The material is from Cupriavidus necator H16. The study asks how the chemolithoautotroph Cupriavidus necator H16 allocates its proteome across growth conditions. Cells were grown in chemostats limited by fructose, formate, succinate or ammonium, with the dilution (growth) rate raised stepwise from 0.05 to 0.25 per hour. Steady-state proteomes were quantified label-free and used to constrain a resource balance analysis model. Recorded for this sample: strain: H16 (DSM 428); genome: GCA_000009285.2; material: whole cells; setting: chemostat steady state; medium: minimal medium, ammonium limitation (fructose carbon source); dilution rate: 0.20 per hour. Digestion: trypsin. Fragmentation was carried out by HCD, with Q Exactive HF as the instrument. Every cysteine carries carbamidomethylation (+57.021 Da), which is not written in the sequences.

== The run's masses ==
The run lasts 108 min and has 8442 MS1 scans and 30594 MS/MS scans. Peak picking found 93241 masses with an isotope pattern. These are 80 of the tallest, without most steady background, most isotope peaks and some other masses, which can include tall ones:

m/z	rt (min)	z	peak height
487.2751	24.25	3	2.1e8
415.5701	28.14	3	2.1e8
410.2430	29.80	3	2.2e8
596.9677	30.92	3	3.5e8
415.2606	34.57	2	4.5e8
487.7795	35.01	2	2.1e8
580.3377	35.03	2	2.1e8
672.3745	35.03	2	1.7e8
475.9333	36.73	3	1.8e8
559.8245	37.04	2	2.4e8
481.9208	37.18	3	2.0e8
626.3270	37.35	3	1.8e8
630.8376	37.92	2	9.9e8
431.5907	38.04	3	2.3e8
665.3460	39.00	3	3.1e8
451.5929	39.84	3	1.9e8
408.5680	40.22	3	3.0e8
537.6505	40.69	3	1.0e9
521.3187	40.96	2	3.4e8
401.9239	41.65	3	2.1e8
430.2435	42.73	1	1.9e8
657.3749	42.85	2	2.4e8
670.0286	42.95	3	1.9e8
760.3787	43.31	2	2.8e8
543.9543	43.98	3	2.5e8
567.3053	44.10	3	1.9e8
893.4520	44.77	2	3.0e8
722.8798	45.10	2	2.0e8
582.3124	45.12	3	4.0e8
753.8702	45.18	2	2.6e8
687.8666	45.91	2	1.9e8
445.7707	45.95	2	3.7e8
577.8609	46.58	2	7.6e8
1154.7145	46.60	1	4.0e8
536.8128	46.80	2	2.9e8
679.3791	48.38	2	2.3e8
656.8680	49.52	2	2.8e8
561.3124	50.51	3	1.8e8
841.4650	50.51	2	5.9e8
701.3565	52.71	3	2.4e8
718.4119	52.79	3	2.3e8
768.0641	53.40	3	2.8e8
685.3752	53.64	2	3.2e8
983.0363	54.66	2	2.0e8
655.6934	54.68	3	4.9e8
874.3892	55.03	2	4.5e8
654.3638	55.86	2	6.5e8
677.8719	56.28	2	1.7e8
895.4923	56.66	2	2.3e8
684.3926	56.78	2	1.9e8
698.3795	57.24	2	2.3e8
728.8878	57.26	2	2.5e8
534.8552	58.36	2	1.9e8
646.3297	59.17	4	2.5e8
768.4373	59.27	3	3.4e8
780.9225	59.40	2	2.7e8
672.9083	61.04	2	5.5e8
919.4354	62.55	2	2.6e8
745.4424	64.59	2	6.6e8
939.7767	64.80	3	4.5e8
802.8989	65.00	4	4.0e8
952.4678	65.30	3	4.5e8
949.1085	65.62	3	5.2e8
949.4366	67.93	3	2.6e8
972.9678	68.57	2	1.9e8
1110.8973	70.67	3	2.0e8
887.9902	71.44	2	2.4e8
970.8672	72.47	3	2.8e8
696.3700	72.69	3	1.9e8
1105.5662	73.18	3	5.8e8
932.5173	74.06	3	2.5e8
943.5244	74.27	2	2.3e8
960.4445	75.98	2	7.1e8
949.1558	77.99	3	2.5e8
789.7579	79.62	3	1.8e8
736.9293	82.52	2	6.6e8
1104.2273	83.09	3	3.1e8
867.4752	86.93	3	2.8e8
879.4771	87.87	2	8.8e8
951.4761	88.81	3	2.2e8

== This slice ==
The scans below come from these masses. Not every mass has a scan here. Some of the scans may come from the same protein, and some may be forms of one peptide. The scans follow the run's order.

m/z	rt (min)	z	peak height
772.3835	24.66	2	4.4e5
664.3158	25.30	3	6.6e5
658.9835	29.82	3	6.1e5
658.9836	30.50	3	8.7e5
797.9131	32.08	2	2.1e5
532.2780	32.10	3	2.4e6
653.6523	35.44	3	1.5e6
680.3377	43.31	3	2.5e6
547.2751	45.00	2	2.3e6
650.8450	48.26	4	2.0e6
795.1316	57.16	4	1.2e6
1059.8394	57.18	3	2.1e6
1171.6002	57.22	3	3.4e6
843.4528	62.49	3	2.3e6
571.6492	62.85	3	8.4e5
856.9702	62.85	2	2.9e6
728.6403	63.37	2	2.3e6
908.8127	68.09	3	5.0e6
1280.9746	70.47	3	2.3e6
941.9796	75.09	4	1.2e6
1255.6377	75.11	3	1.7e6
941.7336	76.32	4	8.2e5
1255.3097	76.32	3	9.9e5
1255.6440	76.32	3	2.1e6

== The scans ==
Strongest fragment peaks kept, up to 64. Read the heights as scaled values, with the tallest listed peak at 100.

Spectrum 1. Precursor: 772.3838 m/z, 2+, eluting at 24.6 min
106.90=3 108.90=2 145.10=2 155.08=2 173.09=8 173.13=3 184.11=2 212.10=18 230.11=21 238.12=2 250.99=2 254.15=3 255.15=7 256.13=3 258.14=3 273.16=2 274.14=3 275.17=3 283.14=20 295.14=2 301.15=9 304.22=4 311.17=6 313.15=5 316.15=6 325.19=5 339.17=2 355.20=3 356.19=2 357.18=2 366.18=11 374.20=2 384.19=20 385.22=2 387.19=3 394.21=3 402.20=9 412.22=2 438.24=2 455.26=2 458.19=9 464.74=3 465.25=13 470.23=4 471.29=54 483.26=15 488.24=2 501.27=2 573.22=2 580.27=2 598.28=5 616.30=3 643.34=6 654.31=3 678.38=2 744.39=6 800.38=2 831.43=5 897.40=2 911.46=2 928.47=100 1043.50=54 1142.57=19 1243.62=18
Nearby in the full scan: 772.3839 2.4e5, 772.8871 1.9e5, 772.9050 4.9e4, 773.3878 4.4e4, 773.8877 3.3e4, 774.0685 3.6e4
Top hit: GATATVDPSTGDPVQK - very strong
Peak assignments:
106.90=3(none) 108.90=2(none) 145.10=2(int. AT-CO) 155.08=2(int. AT-H2O) 173.09=8(int. AT) 173.13=3(none) 184.11=2(none) 212.10=18(b3-H2O) 230.11=21(b3) 238.12=2(none) 250.99=2(none) 254.15=3(none) 255.15=7(none) 256.13=3(int. TAT-H2O) 258.14=3(y2-NH3) 273.16=2(a4) 274.14=3(int. TAT) 275.17=3(y2) 283.14=20(b4-H2O) 295.14=2(none) 301.15=9(b4) 304.22=4(none) 311.17=6(none) 313.15=5(none) 316.15=6(int. TVD) 325.19=5(int. PVQ) 339.17=2(none) 355.20=3(none) 356.19=2(none) 357.18=2(none) 366.18=11(none) 374.20=2(a5) 384.19=20(b5-H2O) 385.22=2(none) 387.19=3(int. ATVD) 394.21=3(none) 402.20=9(b5) 412.22=2(none) 438.24=2(none) 455.26=2(none) 458.19=9(int. PSTGD) 464.74=3(y9++) 465.25=13(none) 470.23=4(none) 471.29=54(y4) 483.26=15(b6-H2O) 488.24=2(none) 501.27=2(b6) 573.22=2(none) 580.27=2(none) 598.28=5(b7-H2O) 616.30=3(b7) 643.34=6(y6) 654.31=3(none) 678.38=2(none) 744.39=6(y7) 800.38=2(b9) 831.43=5(y8) 897.40=2(none) 911.46=2(none) 928.47=100(y9) 1043.50=54(y10) 1142.57=19(y11) 1243.62=18(y12)

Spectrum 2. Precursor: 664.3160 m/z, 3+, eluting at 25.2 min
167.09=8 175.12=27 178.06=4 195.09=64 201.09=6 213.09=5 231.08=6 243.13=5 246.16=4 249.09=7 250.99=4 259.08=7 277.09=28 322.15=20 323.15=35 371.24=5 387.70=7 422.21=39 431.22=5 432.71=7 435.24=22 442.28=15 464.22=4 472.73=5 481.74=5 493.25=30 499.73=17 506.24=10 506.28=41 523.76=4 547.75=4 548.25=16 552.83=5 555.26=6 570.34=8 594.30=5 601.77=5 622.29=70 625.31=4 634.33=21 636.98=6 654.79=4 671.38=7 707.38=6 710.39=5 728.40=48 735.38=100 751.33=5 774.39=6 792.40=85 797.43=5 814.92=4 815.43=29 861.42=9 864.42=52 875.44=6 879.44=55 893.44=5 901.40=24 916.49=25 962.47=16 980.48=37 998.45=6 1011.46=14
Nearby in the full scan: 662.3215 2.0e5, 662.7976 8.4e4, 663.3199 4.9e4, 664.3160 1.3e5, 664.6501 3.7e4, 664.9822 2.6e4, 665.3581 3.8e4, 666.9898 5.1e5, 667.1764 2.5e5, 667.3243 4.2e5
Top hit: GHQVAEIEM(+15.99)TSGTQAIM(+15.99)R - very strong
Peak assignments:
167.09=8(a2) 175.12=27(y1) 178.06=4(none) 195.09=64(b2) 201.09=6(int. AE) 213.09=5(none) 231.08=6(int. M(+15.99)T-H2O) 243.13=5(int. EI) 246.16=4(none) 249.09=7(int. M(+15.99)T) 250.99=4(none) 259.08=7(int. EM(+15.99)-H2O) 277.09=28(int. EM(+15.99)) 322.15=20(y2) 323.15=35(b3) 371.24=5(y3-CH4SO) 387.70=7(y7-H2O++) 422.21=39(b4) 431.22=5(y8-H2O++) 432.71=7(b8++) 435.24=22(y3) 442.28=15(y4-CH4SO) 464.22=4(none) 472.73=5(none) 481.74=5(y9-H2O++) 493.25=30(b5) 499.73=17(none) 506.24=10(b9++) 506.28=41(y4) 523.76=4(none) 547.75=4(b10-H2O++) 548.25=16(none) 552.83=5(none) 555.26=6(y10-H2O++) 570.34=8(y5-CH4SO) 594.30=5(a6) 601.77=5(none) 622.29=70(b6) 625.31=4(none) 634.33=21(y5) 636.98=6(none) 654.79=4(none) 671.38=7(y6-CH4SO) 707.38=6(a7) 710.39=5(none) 728.40=48(y7-CH4SO) 735.38=100(b7) 751.33=5(none) 774.39=6(y7-H2O) 792.40=85(y7) 797.43=5(none) 814.92=4(none) 815.43=29(y8-CH4SO) 861.42=9(y8-H2O) 864.42=52(b8) 875.44=6(none) 879.44=55(y8) 893.44=5(none) 901.40=24(none) 916.49=25(y9-CH4SO) 962.47=16(y9-H2O) 980.48=37(y9) 998.45=6(none) 1011.46=14(b9)

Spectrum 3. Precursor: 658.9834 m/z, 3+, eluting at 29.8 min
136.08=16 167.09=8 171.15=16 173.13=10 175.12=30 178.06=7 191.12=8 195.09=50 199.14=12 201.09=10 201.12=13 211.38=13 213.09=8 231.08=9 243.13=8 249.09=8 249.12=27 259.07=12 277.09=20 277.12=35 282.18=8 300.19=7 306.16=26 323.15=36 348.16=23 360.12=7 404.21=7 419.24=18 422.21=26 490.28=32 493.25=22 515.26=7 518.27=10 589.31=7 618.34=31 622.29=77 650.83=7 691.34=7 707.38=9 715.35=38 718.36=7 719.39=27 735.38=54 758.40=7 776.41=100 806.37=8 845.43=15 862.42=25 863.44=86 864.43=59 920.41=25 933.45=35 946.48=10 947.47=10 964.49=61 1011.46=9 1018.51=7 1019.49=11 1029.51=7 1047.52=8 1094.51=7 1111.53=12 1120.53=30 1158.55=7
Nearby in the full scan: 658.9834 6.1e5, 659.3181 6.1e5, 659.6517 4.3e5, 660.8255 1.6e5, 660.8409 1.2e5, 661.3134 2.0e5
Relative to scan 2, this peptide measures about 16.00 Da lighter. The peaks in common include that scan's b2, b3, b4, b5, b6, b7, b9 and y1. Shifted by that mass: scan 2's y2 to 306.16, y3 to 419.24, y4 to 490.28, y5 to 618.34, y7 to 776.41.
Top hit: GHQVAEIEM(+15.99)TSGTQAIMR - very strong
Peak assignments:
136.08=16(none) 167.09=8(a2) 171.15=16(none) 173.13=10(none) 175.12=30(y1) 178.06=7(none) 191.12=8(none) 195.09=50(b2) 199.14=12(none) 201.09=10(int. AE) 201.12=13(none) 211.38=13(none) 213.09=8(none) 231.08=9(int. M(+15.99)T-H2O) 243.13=8(int. EI) 249.09=8(int. M(+15.99)T) 249.12=27(none) 259.07=12(int. EM(+15.99)-H2O) 277.09=20(int. EM(+15.99)) 277.12=35(none) 282.18=8(none) 300.19=7(none) 306.16=26(y2) 323.15=36(b3) 348.16=23(none) 360.12=7(none) 404.21=7(none) 419.24=18(y3) 422.21=26(b4) 490.28=32(y4) 493.25=22(b5) 515.26=7(none) 518.27=10(none) 589.31=7(none) 618.34=31(y5) 622.29=77(b6) 650.83=7(none) 691.34=7(none) 707.38=9(a7) 715.35=38(none) 718.36=7(none) 719.39=27(y6) 735.38=54(b7) 758.40=7(y7-H2O) 776.41=100(y7) 806.37=8(none) 845.43=15(y8-H2O) 862.42=25(none) 863.44=86(y8) 864.43=59(none) 920.41=25(none) 933.45=35(none) 946.48=10(y9-H2O) 947.47=10(y9-NH3) 964.49=61(y9) 1011.46=9(b9) 1018.51=7(none) 1019.49=11(none) 1029.51=7(none) 1047.52=8(y10-CH4SO) 1094.51=7(none) 1111.53=12(y10) 1120.53=30(none) 1158.55=7(none)

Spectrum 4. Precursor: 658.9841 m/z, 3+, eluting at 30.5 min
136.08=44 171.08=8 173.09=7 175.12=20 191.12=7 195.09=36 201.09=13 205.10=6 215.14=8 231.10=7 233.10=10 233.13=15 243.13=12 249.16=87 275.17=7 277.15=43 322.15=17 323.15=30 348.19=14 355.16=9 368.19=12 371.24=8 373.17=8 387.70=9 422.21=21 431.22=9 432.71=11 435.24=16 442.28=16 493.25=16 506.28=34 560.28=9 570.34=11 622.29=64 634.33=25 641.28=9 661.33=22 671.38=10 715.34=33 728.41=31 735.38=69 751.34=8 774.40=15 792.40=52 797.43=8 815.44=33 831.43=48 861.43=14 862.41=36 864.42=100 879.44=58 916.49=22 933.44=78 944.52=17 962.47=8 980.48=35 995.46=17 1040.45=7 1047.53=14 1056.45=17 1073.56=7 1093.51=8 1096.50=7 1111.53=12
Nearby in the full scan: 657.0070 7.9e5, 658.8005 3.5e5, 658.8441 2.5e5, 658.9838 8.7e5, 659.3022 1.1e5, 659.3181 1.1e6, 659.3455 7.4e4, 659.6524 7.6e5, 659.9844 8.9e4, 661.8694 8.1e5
Same precursor as scan 3. A modification may sit on another residue here, which would move the fragments between the two sites. The peaks in common include that scan's b2, b3, b4, b5, b6, b7, y1 and y10.
Top hit: GHQVAEIEMTSGTQAIM(+15.99)R - very strong
Peak assignments:
136.08=44(none) 171.08=8(none) 173.09=7(int. AE-CO) 175.12=20(y1) 191.12=7(none) 195.09=36(b2) 201.09=13(int. AE) 205.10=6(int. MT-CO) 215.14=8(int. EI-CO) 231.10=7(none) 233.10=10(int. MT) 233.13=15(none) 243.13=12(int. EI) 249.16=87(none) 275.17=7(none) 277.15=43(none) 322.15=17(y2) 323.15=30(b3) 348.19=14(none) 355.16=9(none) 368.19=12(b7++) 371.24=8(y3-CH4SO) 373.17=8(none) 387.70=9(y7-H2O++) 422.21=21(b4) 431.22=9(y8-H2O++) 432.71=11(b8++) 435.24=16(y3) 442.28=16(y4-CH4SO) 493.25=16(b5) 506.28=34(y4) 560.28=9(none) 570.34=11(y5-CH4SO) 622.29=64(b6) 634.33=25(y5) 641.28=9(none) 661.33=22(none) 671.38=10(y6-CH4SO) 715.34=33(none) 728.41=31(y7-CH4SO) 735.38=69(b7) 751.34=8(none) 774.40=15(none) 792.40=52(y7) 797.43=8(none) 815.44=33(y8-CH4SO) 831.43=48(none) 861.43=14(y8-H2O) 862.41=36(y8-NH3) 864.42=100(b8) 879.44=58(y8) 916.49=22(y9-CH4SO) 933.44=78(none) 944.52=17(none) 962.47=8(y9-H2O) 980.48=35(y9) 995.46=17(b9) 1040.45=7(none) 1047.53=14(y10-CH4SO) 1056.45=17(none) 1073.56=7(none) 1093.51=8(y10-H2O) 1096.50=7(b10) 1111.53=12(y10)
Likely also present: AATELGLTAEQGR, 2+, precursor 658.84. Ions: b4 at 373.17, y5 at 560.28, y6 at 661.33, y8 at 831.43, y9 at 944.52, y10 at 1073.56

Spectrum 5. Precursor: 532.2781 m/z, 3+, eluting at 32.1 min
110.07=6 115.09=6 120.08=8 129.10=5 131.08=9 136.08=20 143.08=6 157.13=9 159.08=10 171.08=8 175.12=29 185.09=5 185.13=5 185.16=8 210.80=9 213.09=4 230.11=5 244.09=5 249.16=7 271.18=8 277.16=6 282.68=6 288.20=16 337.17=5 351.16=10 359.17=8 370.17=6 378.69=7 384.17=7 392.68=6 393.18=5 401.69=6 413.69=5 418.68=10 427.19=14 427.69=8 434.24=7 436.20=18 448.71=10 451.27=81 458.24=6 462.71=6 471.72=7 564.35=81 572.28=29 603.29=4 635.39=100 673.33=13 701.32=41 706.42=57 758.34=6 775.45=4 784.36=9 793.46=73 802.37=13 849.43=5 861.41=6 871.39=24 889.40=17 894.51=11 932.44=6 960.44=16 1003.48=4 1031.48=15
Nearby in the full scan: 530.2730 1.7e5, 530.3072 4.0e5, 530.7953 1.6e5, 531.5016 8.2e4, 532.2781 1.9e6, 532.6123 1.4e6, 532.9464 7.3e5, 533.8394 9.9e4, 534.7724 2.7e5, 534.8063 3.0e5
Top hit: SDRVNETSAALYLR - very strong
Peak assignments:
110.07=6(none) 115.09=6(int. AA-CO) 120.08=8(none) 129.10=5(none) 131.08=9(int. SA-CO) 136.08=20(Imm-Y) 143.08=6(int. AA) 157.13=9(int. AL-CO) 159.08=10(int. SA) 171.08=8(none) 175.12=29(y1) 185.09=5(none) 185.13=5(int. AL) 185.16=8(none) 210.80=9(none) 213.09=4(none) 230.11=5(int. SAA) 244.09=5(int. NE) 249.16=7(int. LY-CO) 271.18=8(y2-NH3) 277.16=6(int. LY) 282.68=6(y4++) 288.20=16(y2) 337.17=5(none) 351.16=10(b6++) 359.17=8(b3) 370.17=6(none) 378.69=7(none) 384.17=7(none) 392.68=6(b7-H2O++) 393.18=5(b7-NH3++) 401.69=6(b7++) 413.69=5(none) 418.68=10(none) 427.19=14(none) 427.69=8(none) 434.24=7(y3-NH3) 436.20=18(b8-H2O++) 448.71=10(none) 451.27=81(y3) 458.24=6(b4) 462.71=6(none) 471.72=7(b9-H2O++) 564.35=81(y4) 572.28=29(b5) 603.29=4(none) 635.39=100(y5) 673.33=13(a6) 701.32=41(b6) 706.42=57(y6) 758.34=6(none) 775.45=4(y7-H2O) 784.36=9(b7-H2O) 793.46=73(y7) 802.37=13(b7) 849.43=5(none) 861.41=6(a8) 871.39=24(b8-H2O) 889.40=17(b8) 894.51=11(y8) 932.44=6(a9) 960.44=16(b9) 1003.48=4(a10) 1031.48=15(b10)

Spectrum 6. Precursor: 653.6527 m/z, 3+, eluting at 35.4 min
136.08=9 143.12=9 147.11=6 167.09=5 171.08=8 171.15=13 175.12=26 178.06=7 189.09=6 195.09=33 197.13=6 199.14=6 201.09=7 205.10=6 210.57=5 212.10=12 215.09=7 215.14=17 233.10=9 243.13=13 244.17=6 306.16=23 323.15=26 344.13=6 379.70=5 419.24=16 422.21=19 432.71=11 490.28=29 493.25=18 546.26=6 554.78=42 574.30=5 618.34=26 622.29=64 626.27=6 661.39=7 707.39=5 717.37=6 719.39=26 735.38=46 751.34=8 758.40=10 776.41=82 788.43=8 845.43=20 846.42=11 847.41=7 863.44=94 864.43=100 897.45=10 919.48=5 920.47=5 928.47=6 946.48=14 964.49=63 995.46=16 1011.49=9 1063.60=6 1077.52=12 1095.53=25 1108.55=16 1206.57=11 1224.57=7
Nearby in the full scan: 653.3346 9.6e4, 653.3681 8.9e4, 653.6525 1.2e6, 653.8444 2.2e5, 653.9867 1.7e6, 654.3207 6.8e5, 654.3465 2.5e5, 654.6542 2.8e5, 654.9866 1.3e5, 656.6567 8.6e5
Compared with scan 3, this peptide measures about 15.99 Da lighter. Recurring here: scan 3's y2, y3, y4, y5, y6, y7, y8 and y9. Moved by the same mass: that scan's b9 to 995.46, y10 to 1095.53.
Top hit: GHQVAEIEMTSGTQAIMR - very strong
Peak assignments:
136.08=9(none) 143.12=9(none) 147.11=6(none) 167.09=5(a2) 171.08=8(int. TS-H2O) 171.15=13(none) 175.12=26(y1) 178.06=7(none) 189.09=6(int. TS) 195.09=33(b2) 197.13=6(none) 199.14=6(none) 201.09=7(int. AE) 205.10=6(int. MT-CO) 210.57=5(none) 212.10=12(none) 215.09=7(int. MT-H2O) 215.14=17(int. EI-CO) 233.10=9(int. MT) 243.13=13(int. EI) 244.17=6(none) 306.16=23(y2) 323.15=26(b3) 344.13=6(none) 379.70=5(y7-H2O++) 419.24=16(y3) 422.21=19(b4) 432.71=11(b8++) 490.28=29(y4) 493.25=18(b5) 546.26=6(none) 554.78=42(none) 574.30=5(none) 618.34=26(y5) 622.29=64(b6) 626.27=6(none) 661.39=7(none) 707.39=5(a7) 717.37=6(b7-H2O) 719.39=26(y6) 735.38=46(b7) 751.34=8(none) 758.40=10(y7-H2O) 776.41=82(y7) 788.43=8(none) 845.43=20(y8-H2O) 846.42=11(none) 847.41=7(none) 863.44=94(y8) 864.43=100(b8) 897.45=10(none) 919.48=5(none) 920.47=5(none) 928.47=6(none) 946.48=14(y9-H2O) 964.49=63(y9) 995.46=16(b9) 1011.49=9(none) 1063.60=6(none) 1077.52=12(y10-H2O) 1095.53=25(y10) 1108.55=16(none) 1206.57=11(y11-H2O) 1224.57=7(y11)

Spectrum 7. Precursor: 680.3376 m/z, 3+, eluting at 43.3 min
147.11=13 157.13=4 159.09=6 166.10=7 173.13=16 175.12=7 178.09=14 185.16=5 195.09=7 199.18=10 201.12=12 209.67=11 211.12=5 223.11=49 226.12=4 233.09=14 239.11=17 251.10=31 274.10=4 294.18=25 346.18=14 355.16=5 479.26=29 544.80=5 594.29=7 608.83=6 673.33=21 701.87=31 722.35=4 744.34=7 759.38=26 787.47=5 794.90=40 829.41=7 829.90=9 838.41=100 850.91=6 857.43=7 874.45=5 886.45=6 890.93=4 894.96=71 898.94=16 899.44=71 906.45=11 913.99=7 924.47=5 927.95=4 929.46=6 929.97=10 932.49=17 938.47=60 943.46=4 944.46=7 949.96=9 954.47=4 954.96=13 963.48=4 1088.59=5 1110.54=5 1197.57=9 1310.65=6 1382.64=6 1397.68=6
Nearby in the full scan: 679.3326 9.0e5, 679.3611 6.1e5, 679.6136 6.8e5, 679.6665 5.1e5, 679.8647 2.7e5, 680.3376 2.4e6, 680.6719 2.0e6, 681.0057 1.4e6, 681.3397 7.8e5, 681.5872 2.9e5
Top hit: YSLSADWQRPLQDGQFK - very strong
Peak assignments:
147.11=13(y1) 157.13=4(none) 159.09=6(Imm-W) 166.10=7(none) 173.13=16(int. SL-CO) 175.12=7(none) 178.09=14(none) 185.16=5(none) 195.09=7(none) 199.18=10(none) 201.12=12(int. SL) 209.67=11(none) 211.12=5(none) 223.11=49(a2) 226.12=4(none) 233.09=14(b2-H2O) 239.11=17(none) 251.10=31(b2) 274.10=4(int. SAD) 294.18=25(y2) 346.18=14(b3-H2O) 355.16=5(none) 479.26=29(y4) 544.80=5(y9++) 594.29=7(y5) 608.83=6(y10++) 673.33=21(none) 701.87=31(y11++) 722.35=4(y6) 744.34=7(none) 759.38=26(y12++) 787.47=5(none) 794.90=40(y13++) 829.41=7(y14-H2O++) 829.90=9(y14-NH3++) 838.41=100(y14++) 850.91=6(none) 857.43=7(none) 874.45=5(none) 886.45=6(none) 890.93=4(none) 894.96=71(y15++) 898.94=16(none) 899.44=71(none) 906.45=11(none) 913.99=7(none) 924.47=5(none) 927.95=4(none) 929.46=6(y16-H2O++) 929.97=10(y16-NH3++) 932.49=17(y8) 938.47=60(y16++) 943.46=4(none) 944.46=7(none) 949.96=9(none) 954.47=4(none) 954.96=13(none) 963.48=4(none) 1088.59=5(y9) 1110.54=5(none) 1197.57=9(none) 1310.65=6(none) 1382.64=6(none) 1397.68=6(none)

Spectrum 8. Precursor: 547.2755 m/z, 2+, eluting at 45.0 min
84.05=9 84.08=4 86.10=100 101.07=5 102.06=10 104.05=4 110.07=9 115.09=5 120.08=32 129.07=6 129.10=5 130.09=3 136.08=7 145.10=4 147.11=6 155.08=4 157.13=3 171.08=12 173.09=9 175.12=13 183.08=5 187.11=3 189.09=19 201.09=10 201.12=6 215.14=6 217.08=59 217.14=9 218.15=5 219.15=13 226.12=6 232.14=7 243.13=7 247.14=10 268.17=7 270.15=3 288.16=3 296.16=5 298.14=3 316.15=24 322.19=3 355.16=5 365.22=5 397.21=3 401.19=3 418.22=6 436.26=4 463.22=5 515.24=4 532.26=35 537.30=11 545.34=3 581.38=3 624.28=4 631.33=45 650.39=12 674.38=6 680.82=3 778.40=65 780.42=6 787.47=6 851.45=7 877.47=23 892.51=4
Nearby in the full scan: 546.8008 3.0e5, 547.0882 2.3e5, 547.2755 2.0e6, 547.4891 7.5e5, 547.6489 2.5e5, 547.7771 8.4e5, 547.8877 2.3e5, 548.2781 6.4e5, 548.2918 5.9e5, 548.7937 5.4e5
Top hit: TDVFVNWGR - very strong
Peak assignments:
84.05=9(none) 84.08=4(none) 86.10=100(none) 101.07=5(none) 102.06=10(none) 104.05=4(none) 110.07=9(none) 115.09=5(none) 120.08=32(Imm-F) 129.07=6(none) 129.10=5(none) 130.09=3(none) 136.08=7(none) 145.10=4(none) 147.11=6(none) 155.08=4(none) 157.13=3(none) 171.08=12(none) 173.09=9(none) 175.12=13(y1) 183.08=5(none) 187.11=3(none) 189.09=19(a2) 201.09=10(none) 201.12=6(none) 215.14=6(none) 217.08=59(b2) 217.14=9(none) 218.15=5(none) 219.15=13(int. VF-CO) 226.12=6(none) 232.14=7(y2) 243.13=7(none) 247.14=10(int. VF) 268.17=7(none) 270.15=3(none) 288.16=3(a3) 296.16=5(none) 298.14=3(b3-H2O) 316.15=24(b3) 322.19=3(none) 355.16=5(none) 365.22=5(none) 397.21=3(none) 401.19=3(y3-NH3) 418.22=6(y3) 436.26=4(none) 463.22=5(b4) 515.24=4(y4-NH3) 532.26=35(y4) 537.30=11(none) 545.34=3(none) 581.38=3(none) 624.28=4(none) 631.33=45(y5) 650.39=12(none) 674.38=6(none) 680.82=3(none) 778.40=65(y6) 780.42=6(none) 787.47=6(none) 851.45=7(none) 877.47=23(y7) 892.51=4(none)
Likely also present: EAIELTAFAK, 2+, precursor 546.80. Ions: y1 at 147.11, b2 at 201.09, y2 at 218.15, y3 at 365.22, y4 at 436.26, y5 at 537.30, y6 at 650.39, y8 at 892.51

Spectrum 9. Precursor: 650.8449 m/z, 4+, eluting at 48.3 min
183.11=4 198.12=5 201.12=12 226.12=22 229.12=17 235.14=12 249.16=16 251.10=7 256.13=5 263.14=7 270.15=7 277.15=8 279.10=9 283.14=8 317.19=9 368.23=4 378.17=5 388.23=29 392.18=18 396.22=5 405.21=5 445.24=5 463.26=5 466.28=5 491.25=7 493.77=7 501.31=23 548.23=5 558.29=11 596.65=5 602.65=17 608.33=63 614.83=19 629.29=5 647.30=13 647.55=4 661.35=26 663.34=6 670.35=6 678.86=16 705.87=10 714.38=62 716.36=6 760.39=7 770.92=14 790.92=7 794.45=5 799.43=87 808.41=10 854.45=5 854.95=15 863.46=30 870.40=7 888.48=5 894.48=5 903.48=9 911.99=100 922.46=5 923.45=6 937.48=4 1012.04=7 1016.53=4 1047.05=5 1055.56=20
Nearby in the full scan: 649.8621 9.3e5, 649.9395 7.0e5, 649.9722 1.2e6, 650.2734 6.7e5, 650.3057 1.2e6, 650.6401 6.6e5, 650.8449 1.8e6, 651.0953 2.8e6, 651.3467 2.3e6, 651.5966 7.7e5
Top hit: IDYVSSLPQGIAQLELGQHGYRR - very strong
Peak assignments:
183.11=4(none) 198.12=5(int. PQ-CO) 201.12=12(a2) 226.12=22(int. PQ) 229.12=17(b2) 235.14=12(int. YV-CO) 249.16=16(none) 251.10=7(int. DY-CO) 256.13=5(none) 263.14=7(int. YV) 270.15=7(none) 277.15=8(none) 279.10=9(int. DY) 283.14=8(int. PQG) 317.19=9(none) 368.23=4(none) 378.17=5(int. DYV) 388.23=29(none) 392.18=18(b3) 396.22=5(int. LPQG) 405.21=5(none) 445.24=5(none) 463.26=5(none) 466.28=5(none) 491.25=7(b4) 493.77=7(y8++) 501.31=23(none) 548.23=5(none) 558.29=11(y9++) 596.65=5(none) 602.65=17(none) 608.33=63(y16+++) 614.83=19(y10++) 629.29=5(none) 647.30=13(b6-H2O) 647.55=4(none) 661.35=26(none) 663.34=6(none) 670.35=6(y11-NH3++) 678.86=16(y11++) 705.87=10(y12-NH3++) 714.38=62(y12++) 716.36=6(none) 760.39=7(b7-H2O) 770.92=14(y13++) 790.92=7(y14-NH3++) 794.45=5(none) 799.43=87(y14++) 808.41=10(none) 854.45=5(y15-H2O++) 854.95=15(y15-NH3++) 863.46=30(y15++) 870.40=7(none) 888.48=5(none) 894.48=5(none) 903.48=9(y16-NH3++) 911.99=100(y16++) 922.46=5(none) 923.45=6(none) 937.48=4(none) 1012.04=7(y18++) 1016.53=4(b19-H2O++) 1047.05=5(y19-NH3++) 1055.56=20(y19++)
Likely also present: YLQGFGGDTSNFCIAAAR, 3+, precursor 649.97. Ions: b2 at 277.15, y3 at 317.19, y4 at 388.23, b3 at 405.21, y5 at 501.31, y6 at 661.35, y7 at 808.41, y8 at 922.46

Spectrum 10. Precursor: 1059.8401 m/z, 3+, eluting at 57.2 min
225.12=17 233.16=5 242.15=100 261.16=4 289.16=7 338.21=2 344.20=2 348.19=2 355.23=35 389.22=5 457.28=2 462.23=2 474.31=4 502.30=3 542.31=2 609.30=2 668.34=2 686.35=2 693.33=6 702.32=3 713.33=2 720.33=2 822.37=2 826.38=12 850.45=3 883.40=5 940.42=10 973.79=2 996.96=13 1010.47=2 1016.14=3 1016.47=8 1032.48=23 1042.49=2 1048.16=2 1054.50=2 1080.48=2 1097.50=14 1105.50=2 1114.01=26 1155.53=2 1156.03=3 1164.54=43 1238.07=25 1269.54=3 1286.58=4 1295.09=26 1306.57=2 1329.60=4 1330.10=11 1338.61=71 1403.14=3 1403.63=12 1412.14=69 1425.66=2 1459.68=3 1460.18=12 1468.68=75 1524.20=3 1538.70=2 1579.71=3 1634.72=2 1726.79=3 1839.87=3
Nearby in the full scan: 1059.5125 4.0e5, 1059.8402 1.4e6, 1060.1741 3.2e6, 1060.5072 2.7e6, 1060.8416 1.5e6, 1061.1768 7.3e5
Top hit: LQLFSNFTYALNNPERGDQFEQFENR - very strong
Peak assignments:
225.12=17(b2-NH3) 233.16=5(int. LF-CO) 242.15=100(b2) 261.16=4(int. LF) 289.16=7(y2) 338.21=2(b3-NH3) 344.20=2(none) 348.19=2(int. LFS) 355.23=35(b3) 389.22=5(int. QLF) 457.28=2(none) 462.23=2(int. LFSN) 474.31=4(a4) 502.30=3(b4) 542.31=2(none) 609.30=2(none) 668.34=2(none) 686.35=2(b6-NH3) 693.33=6(y5) 702.32=3(none) 713.33=2(y11++) 720.33=2(none) 822.37=2(y6) 826.38=12(y13++) 850.45=3(b7) 883.40=5(y14++) 940.42=10(y15++) 973.79=2(none) 996.96=13(y16++) 1010.47=2(none) 1016.14=3(none) 1016.47=8(none) 1032.48=23(y17++) 1042.49=2(none) 1048.16=2(none) 1054.50=2(none) 1080.48=2(y8-NH3) 1097.50=14(y8) 1105.50=2(y18-NH3++) 1114.01=26(y18++) 1155.53=2(y19-H2O++) 1156.03=3(y19-NH3++) 1164.54=43(y19++) 1238.07=25(y20++) 1269.54=3(y10) 1286.58=4(y21-NH3++) 1295.09=26(y21++) 1306.57=2(none) 1329.60=4(y22-H2O++) 1330.10=11(y22-NH3++) 1338.61=71(y22++) 1403.14=3(y23-H2O++) 1403.63=12(y23-NH3++) 1412.14=69(y23++) 1425.66=2(y11) 1459.68=3(y24-H2O++) 1460.18=12(y24-NH3++) 1468.68=75(y24++) 1524.20=3(y25-NH3++) 1538.70=2(none) 1579.71=3(none) 1634.72=2(y13-NH3) 1726.79=3(none) 1839.87=3(none)

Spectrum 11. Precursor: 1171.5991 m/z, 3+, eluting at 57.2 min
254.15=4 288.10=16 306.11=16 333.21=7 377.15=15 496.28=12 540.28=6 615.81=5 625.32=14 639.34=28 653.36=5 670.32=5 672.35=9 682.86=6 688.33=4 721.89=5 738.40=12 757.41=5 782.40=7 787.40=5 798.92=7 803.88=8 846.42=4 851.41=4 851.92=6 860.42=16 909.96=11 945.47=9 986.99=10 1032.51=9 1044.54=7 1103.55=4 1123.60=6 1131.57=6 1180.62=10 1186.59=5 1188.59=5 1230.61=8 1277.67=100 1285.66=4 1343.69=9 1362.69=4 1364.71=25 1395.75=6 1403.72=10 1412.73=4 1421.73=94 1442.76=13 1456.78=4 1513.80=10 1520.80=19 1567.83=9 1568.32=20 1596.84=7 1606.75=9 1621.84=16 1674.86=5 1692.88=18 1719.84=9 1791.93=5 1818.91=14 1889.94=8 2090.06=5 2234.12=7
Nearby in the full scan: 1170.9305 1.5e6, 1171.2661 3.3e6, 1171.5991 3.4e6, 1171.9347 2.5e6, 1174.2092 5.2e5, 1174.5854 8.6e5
Top hit: SSMAPTLVFDRESGQLVATVGSPGGSQIIEYVSK via the M+2 peak - very strong
Peak assignments:
254.15=4(none) 288.10=16(b3-H2O) 306.11=16(b3) 333.21=7(y3) 377.15=15(b4) 496.28=12(y4) 540.28=6(int. PGGSQI) 615.81=5(none) 625.32=14(y5) 639.34=28(y12++) 653.36=5(none) 670.32=5(b7-H2O) 672.35=9(none) 682.86=6(y13++) 688.33=4(b7) 721.89=5(none) 738.40=12(y6) 757.41=5(none) 782.40=7(none) 787.40=5(b8) 798.92=7(none) 803.88=8(b15++) 846.42=4(none) 851.41=4(none) 851.92=6(none) 860.42=16(b16++) 909.96=11(b17++) 945.47=9(b18++) 986.99=10(b19-H2O++) 1032.51=9(none) 1044.54=7(none) 1103.55=4(none) 1123.60=6(y10) 1131.57=6(none) 1180.62=10(y11) 1186.59=5(none) 1188.59=5(none) 1230.61=8(none) 1277.67=100(y12) 1285.66=4(none) 1343.69=9(none) 1362.69=4(y26++) 1364.71=25(y13) 1395.75=6(none) 1403.72=10(y14-H2O) 1412.73=4(none) 1421.73=94(y14) 1442.76=13(none) 1456.78=4(none) 1513.80=10(none) 1520.80=19(y15) 1567.83=9(y30++) 1568.32=20(y30++ M+1) 1596.84=7(none) 1606.75=9(b15) 1621.84=16(y16) 1674.86=5(y17-H2O) 1692.88=18(y17) 1719.84=9(b16) 1791.93=5(y18) 1818.91=14(b17) 1889.94=8(b18) 2090.06=5(b20) 2234.12=7(b22)

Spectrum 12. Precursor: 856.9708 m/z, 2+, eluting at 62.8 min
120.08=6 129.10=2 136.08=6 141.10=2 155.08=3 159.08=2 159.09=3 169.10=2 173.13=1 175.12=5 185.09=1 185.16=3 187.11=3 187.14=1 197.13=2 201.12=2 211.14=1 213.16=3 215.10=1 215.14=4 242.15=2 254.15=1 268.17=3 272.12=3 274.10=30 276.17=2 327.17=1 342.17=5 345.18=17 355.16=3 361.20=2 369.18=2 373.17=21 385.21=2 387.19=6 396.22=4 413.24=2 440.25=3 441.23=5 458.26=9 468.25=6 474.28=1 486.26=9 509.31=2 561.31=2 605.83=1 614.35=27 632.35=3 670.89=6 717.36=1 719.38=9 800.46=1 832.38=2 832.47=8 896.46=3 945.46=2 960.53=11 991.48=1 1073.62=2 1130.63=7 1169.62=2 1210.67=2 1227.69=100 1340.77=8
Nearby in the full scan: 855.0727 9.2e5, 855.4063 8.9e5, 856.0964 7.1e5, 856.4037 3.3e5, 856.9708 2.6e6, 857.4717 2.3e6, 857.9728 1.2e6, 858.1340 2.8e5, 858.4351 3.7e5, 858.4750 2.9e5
Top hit: TGDVLPGLQLSASLWR - very strong
Peak assignments:
120.08=6(none) 129.10=2(none) 136.08=6(none) 141.10=2(none) 155.08=3(int. PG) 159.08=2(b2) 159.09=3(Imm-W) 169.10=2(none) 173.13=1(int. LS-CO) 175.12=5(y1) 185.09=1(none) 185.16=3(int. VL-CO) 187.11=3(int. DV-CO) 187.14=1(none) 197.13=2(none) 201.12=2(int. LS) 211.14=1(int. LP) 213.16=3(int. VL) 215.10=1(int. DV) 215.14=4(none) 242.15=2(int. LQ) 254.15=1(none) 268.17=3(int. LPG) 272.12=3(int. GDV) 274.10=30(b3) 276.17=2(none) 327.17=1(none) 342.17=5(none) 345.18=17(a4) 355.16=3(b4-H2O) 361.20=2(y2) 369.18=2(none) 373.17=21(b4) 385.21=2(int. GDVL) 387.19=6(none) 396.22=4(int. PGLQ) 413.24=2(none) 440.25=3(none) 441.23=5(none) 458.26=9(a5) 468.25=6(b5-H2O) 474.28=1(y3) 486.26=9(b5) 509.31=2(int. PGLQL) 561.31=2(y4) 605.83=1(y11-NH3++) 614.35=27(y11++) 632.35=3(y5) 670.89=6(y12++) 717.36=1(none) 719.38=9(y6) 800.46=1(none) 832.38=2(none) 832.47=8(y7) 896.46=3(none) 945.46=2(none) 960.53=11(y8) 991.48=1(none) 1073.62=2(y9) 1130.63=7(y10) 1169.62=2(none) 1210.67=2(none) 1227.69=100(y11) 1340.77=8(y12)

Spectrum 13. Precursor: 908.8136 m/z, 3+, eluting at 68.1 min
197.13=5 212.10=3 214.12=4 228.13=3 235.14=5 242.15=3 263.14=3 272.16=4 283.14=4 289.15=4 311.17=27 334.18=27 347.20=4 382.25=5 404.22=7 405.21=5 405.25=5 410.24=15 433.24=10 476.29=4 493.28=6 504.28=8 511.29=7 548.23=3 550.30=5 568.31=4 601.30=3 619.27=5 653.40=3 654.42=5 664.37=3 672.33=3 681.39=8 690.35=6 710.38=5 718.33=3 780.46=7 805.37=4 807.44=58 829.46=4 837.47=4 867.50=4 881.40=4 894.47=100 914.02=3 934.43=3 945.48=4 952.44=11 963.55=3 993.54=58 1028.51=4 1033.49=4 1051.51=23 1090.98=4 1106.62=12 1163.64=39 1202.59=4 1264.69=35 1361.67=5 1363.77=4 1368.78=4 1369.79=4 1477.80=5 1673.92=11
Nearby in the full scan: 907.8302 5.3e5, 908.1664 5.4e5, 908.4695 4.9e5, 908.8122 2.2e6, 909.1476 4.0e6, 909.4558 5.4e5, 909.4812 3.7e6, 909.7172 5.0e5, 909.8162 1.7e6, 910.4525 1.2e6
Top hit: GLYVADADFVPVNVTGLVSPSYLATR - very strong
Peak assignments:
197.13=5(int. VP) 212.10=3(none) 214.12=4(int. VN) 228.13=3(none) 235.14=5(int. YV-CO) 242.15=3(none) 263.14=3(int. YV) 272.16=4(int. TGL) 283.14=4(none) 289.15=4(none) 311.17=27(int. PVN) 334.18=27(b3) 347.20=4(y3) 382.25=5(none) 404.22=7(y7++) 405.21=5(none) 405.25=5(a4) 410.24=15(int. VPVN) 433.24=10(b4) 476.29=4(a5) 493.28=6(none) 504.28=8(b5) 511.29=7(int. PVNVT) 548.23=3(none) 550.30=5(none) 568.31=4(int. PVNVTG) 601.30=3(b6-H2O) 619.27=5(none) 653.40=3(none) 654.42=5(none) 664.37=3(none) 672.33=3(b7-H2O) 681.39=8(none) 690.35=6(b7) 710.38=5(y6) 718.33=3(none) 780.46=7(none) 805.37=4(b8) 807.44=58(y7) 829.46=4(none) 837.47=4(y16++) 867.50=4(none) 881.40=4(none) 894.47=100(y8) 914.02=3(none) 934.43=3(b9-H2O) 945.48=4(none) 952.44=11(b9) 963.55=3(none) 993.54=58(y9) 1028.51=4(none) 1033.49=4(b10-H2O) 1051.51=23(b10) 1090.98=4(none) 1106.62=12(y10) 1163.64=39(y11) 1202.59=4(none) 1264.69=35(y12) 1361.67=5(b13) 1363.77=4(y13) 1368.78=4(none) 1369.79=4(none) 1477.80=5(y14) 1673.92=11(y16)

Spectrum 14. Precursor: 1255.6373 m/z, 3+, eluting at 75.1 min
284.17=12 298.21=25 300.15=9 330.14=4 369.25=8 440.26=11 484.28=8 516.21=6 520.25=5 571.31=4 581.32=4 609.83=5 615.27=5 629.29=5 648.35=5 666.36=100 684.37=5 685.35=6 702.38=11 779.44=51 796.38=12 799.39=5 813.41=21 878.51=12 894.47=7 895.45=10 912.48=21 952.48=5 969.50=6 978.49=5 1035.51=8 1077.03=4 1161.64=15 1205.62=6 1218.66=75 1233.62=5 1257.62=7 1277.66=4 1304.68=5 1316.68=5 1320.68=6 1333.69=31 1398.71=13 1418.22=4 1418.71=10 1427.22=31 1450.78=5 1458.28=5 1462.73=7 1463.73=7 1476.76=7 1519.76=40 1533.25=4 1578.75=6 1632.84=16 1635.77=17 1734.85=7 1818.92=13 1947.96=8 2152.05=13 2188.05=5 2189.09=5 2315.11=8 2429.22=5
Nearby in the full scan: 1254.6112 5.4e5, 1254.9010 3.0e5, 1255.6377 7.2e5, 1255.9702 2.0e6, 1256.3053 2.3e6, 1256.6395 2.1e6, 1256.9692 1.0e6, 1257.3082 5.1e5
Top hit: ALLADSNQVGPGTLLYGFEWLGEN(+0.98)GPWVLPEGVHK - very strong
Peak assignments:
284.17=12(y2) 298.21=25(b3) 300.15=9(int. LAD) 330.14=4(int. SNQ) 369.25=8(b4) 440.26=11(y4) 484.28=8(b5) 516.21=6(none) 520.25=5(int. PEGVH) 571.31=4(b6) 581.32=4(y10++) 609.83=5(y11++) 615.27=5(none) 629.29=5(none) 648.35=5(y6-H2O) 666.36=100(y6) 684.37=5(none) 685.35=6(b7) 702.38=11(none) 779.44=51(y7) 796.38=12(b8-NH3) 799.39=5(none) 813.41=21(b8) 878.51=12(y8) 894.47=7(b9-H2O) 895.45=10(b9-NH3) 912.48=21(b9) 952.48=5(b10-NH3) 969.50=6(b10) 978.49=5(none) 1035.51=8(none) 1077.03=4(none) 1161.64=15(y10) 1205.62=6(none) 1218.66=75(y11) 1233.62=5(none) 1257.62=7(none) 1277.66=4(none) 1304.68=5(none) 1316.68=5(none) 1320.68=6(b14-NH3) 1333.69=31(y12) 1398.71=13(y25++) 1418.22=4(y26-H2O++) 1418.71=10(y26-NH3++) 1427.22=31(y26++) 1450.78=5(b15) 1458.28=5(none) 1462.73=7(y13) 1463.73=7(y13 M+1) 1476.76=7(y27++) 1519.76=40(y14) 1533.25=4(none) 1578.75=6(none) 1632.84=16(y15) 1635.77=17(none) 1734.85=7(none) 1818.92=13(y16) 1947.96=8(y17) 2152.05=13(y19) 2188.05=5(none) 2189.09=5(none) 2315.11=8(y20) 2429.22=5(none)

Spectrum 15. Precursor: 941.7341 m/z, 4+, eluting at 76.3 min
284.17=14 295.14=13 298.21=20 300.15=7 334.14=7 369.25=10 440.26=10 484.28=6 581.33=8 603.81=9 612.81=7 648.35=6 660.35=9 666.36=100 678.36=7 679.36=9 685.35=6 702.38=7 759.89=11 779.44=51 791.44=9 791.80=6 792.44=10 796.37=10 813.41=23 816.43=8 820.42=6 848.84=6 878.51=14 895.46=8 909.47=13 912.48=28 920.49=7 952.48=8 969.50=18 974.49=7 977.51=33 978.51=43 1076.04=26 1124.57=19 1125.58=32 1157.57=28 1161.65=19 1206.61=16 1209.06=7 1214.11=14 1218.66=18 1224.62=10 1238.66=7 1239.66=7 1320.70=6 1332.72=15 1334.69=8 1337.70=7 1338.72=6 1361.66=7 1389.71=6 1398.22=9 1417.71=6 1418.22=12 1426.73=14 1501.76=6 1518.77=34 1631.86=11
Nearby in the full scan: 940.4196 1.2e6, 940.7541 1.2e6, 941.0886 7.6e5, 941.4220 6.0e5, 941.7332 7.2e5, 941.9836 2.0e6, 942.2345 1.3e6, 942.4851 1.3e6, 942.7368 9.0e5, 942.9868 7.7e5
Compared with scan 14, this peptide measures about 0.98 Da lighter. Shared peaks include that scan's y2, y4, y6, y7, y8, y10, y10++ and y11. Shifted by that mass, divided by the ion's charge: that scan's y12 to 1332.72, y14 to 1518.77, y15 to 1631.86, y25++ to 1398.22, y26++ to 1426.73.
Top hit: ALLADSNQVGPGTLLYGFEWLGENGPWVLPEGVHK - very strong
Peak assignments:
284.17=14(y2) 295.14=13(none) 298.21=20(b3) 300.15=7(int. LAD) 334.14=7(int. GFE) 369.25=10(b4) 440.26=10(y4) 484.28=6(b5) 581.33=8(y10++) 603.81=9(none) 612.81=7(none) 648.35=6(y6-H2O) 660.35=9(none) 666.36=100(y6) 678.36=7(none) 679.36=9(none) 685.35=6(b7) 702.38=7(none) 759.89=11(y14++) 779.44=51(y7) 791.44=9(none) 791.80=6(none) 792.44=10(none) 796.37=10(none) 813.41=23(b8) 816.43=8(y15++) 820.42=6(none) 848.84=6(none) 878.51=14(y8) 895.46=8(b9-NH3) 909.47=13(y16++) 912.48=28(b9) 920.49=7(none) 952.48=8(b10-NH3) 969.50=18(b10) 974.49=7(none) 977.51=33(none) 978.51=43(none) 1076.04=26(y19++) 1124.57=19(none) 1125.58=32(none) 1157.57=28(y20++) 1161.65=19(y10) 1206.61=16(b13-H2O) 1209.06=7(none) 1214.11=14(y21++) 1218.66=18(y11) 1224.62=10(b13) 1238.66=7(none) 1239.66=7(none) 1320.70=6(none) 1332.72=15(y12) 1334.69=8(none) 1337.70=7(b14) 1338.72=6(none) 1361.66=7(none) 1389.71=6(y25-NH3++) 1398.22=9(y25++) 1417.71=6(y26-H2O++) 1418.22=12(y26-NH3++) 1426.73=14(y26++) 1501.76=6(y14-NH3) 1518.77=34(y14) 1631.86=11(y15)

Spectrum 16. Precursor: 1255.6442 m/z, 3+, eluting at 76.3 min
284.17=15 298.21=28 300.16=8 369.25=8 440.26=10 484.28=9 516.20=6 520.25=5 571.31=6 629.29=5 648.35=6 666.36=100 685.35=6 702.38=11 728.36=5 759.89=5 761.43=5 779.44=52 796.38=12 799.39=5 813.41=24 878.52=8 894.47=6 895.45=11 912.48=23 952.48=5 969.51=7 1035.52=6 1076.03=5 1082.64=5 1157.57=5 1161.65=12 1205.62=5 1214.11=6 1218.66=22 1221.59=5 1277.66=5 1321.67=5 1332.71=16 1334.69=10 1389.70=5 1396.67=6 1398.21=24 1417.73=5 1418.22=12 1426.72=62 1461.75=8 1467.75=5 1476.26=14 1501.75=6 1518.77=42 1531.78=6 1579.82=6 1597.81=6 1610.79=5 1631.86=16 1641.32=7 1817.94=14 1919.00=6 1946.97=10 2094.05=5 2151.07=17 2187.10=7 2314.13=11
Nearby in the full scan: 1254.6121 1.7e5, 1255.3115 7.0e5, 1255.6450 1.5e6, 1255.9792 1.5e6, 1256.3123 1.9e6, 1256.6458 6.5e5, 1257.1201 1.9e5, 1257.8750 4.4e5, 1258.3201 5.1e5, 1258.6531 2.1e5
Top hit: ALLADSNQVGPGTLLYGFEWLGENGPWVLPEGVHK via the M+1 peak - very strong
Peak assignments:
284.17=15(y2) 298.21=28(b3) 300.16=8(int. LAD) 369.25=8(b4) 440.26=10(y4) 484.28=9(b5) 516.20=6(none) 520.25=5(int. PEGVH) 571.31=6(b6) 629.29=5(none) 648.35=6(y6-H2O) 666.36=100(y6) 685.35=6(b7) 702.38=11(none) 728.36=5(none) 759.89=5(y14++) 761.43=5(y7-H2O) 779.44=52(y7) 796.38=12(b8-NH3) 799.39=5(none) 813.41=24(b8) 878.52=8(y8) 894.47=6(b9-H2O) 895.45=11(b9-NH3) 912.48=23(b9) 952.48=5(b10-NH3) 969.51=7(b10) 1035.52=6(none) 1076.03=5(y19++) 1082.64=5(none) 1157.57=5(y20++) 1161.65=12(y10) 1205.62=5(none) 1214.11=6(y21++) 1218.66=22(y11) 1221.59=5(none) 1277.66=5(none) 1321.67=5(none) 1332.71=16(y12) 1334.69=10(none) 1389.70=5(y25-NH3++) 1396.67=6(none) 1398.21=24(y25++) 1417.73=5(y26-H2O++) 1418.22=12(y26-NH3++) 1426.72=62(y26++) 1461.75=8(y13) 1467.75=5(y27-NH3++) 1476.26=14(y27++) 1501.75=6(y14-NH3) 1518.77=42(y14) 1531.78=6(y28-NH3++) 1579.82=6(none) 1597.81=6(none) 1610.79=5(none) 1631.86=16(y15) 1641.32=7(none) 1817.94=14(b18) 1919.00=6(a19) 1946.97=10(b19) 2094.05=5(y18) 2151.07=17(y19) 2187.10=7(none) 2314.13=11(y20)

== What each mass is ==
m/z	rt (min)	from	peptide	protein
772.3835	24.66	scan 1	GATATVDPSTGDPVQK	PHG028
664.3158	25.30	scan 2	GHQVAEIEM(+15.99)TSGTQAIM(+15.99)R	ggt
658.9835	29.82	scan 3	GHQVAEIEM(+15.99)TSGTQAIMR	ggt
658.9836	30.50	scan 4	GHQVAEIEMTSGTQAIM(+15.99)R	ggt
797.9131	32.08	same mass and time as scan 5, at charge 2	SDRVNETSAALYLR	PHG028
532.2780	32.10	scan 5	SDRVNETSAALYLR	PHG028
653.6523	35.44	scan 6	GHQVAEIEMTSGTQAIMR	ggt
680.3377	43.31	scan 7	YSLSADWQRPLQDGQFK	PHG028
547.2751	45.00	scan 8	TDVFVNWGR	PHG028
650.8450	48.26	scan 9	IDYVSSLPQGIAQLELGQHGYRR	PHG028
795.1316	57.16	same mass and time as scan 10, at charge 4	LQLFSNFTYALNNPERGDQFEQFENR	PHG028
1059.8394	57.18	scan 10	LQLFSNFTYALNNPERGDQFEQFENR	PHG028
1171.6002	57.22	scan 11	SSMAPTLVFDRESGQLVATVGSPGGSQIIEYVSK via the M+2 peak	ggt
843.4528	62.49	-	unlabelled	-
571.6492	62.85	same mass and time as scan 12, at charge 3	TGDVLPGLQLSASLWR	PHG028
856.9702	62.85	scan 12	TGDVLPGLQLSASLWR	PHG028
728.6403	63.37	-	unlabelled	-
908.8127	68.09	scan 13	GLYVADADFVPVNVTGLVSPSYLATR	ggt
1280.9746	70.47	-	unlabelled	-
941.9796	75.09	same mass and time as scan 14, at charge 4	ALLADSNQVGPGTLLYGFEWLGEN(+0.98)GPWVLPEGVHK	PHG028
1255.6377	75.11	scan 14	ALLADSNQVGPGTLLYGFEWLGEN(+0.98)GPWVLPEGVHK	PHG028
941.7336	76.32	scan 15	ALLADSNQVGPGTLLYGFEWLGENGPWVLPEGVHK	PHG028
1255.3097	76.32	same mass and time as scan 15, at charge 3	ALLADSNQVGPGTLLYGFEWLGENGPWVLPEGVHK	PHG028
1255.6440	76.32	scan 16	ALLADSNQVGPGTLLYGFEWLGENGPWVLPEGVHK via the M+1 peak	PHG028

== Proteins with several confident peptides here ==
- Scans 1, 5, 7, 8, 9, 10, 12, 14, 15 and 16: 8 peptides of Putative TonB-dependent outer membrane receptor (PHG028, Q7WXT8). These scans cover residues 204-261, 322-338, 348-373, 425-438, 492-500, 509-524 and 540-555 of its 738 residues.
- Scans 2, 3, 4, 6, 11 and 13: 3 peptides of Glutathione hydrolase proenzyme (ggt, Q0KCN2). These scans cover residues 380-405, 504-537 and 584-601 of its 626 residues.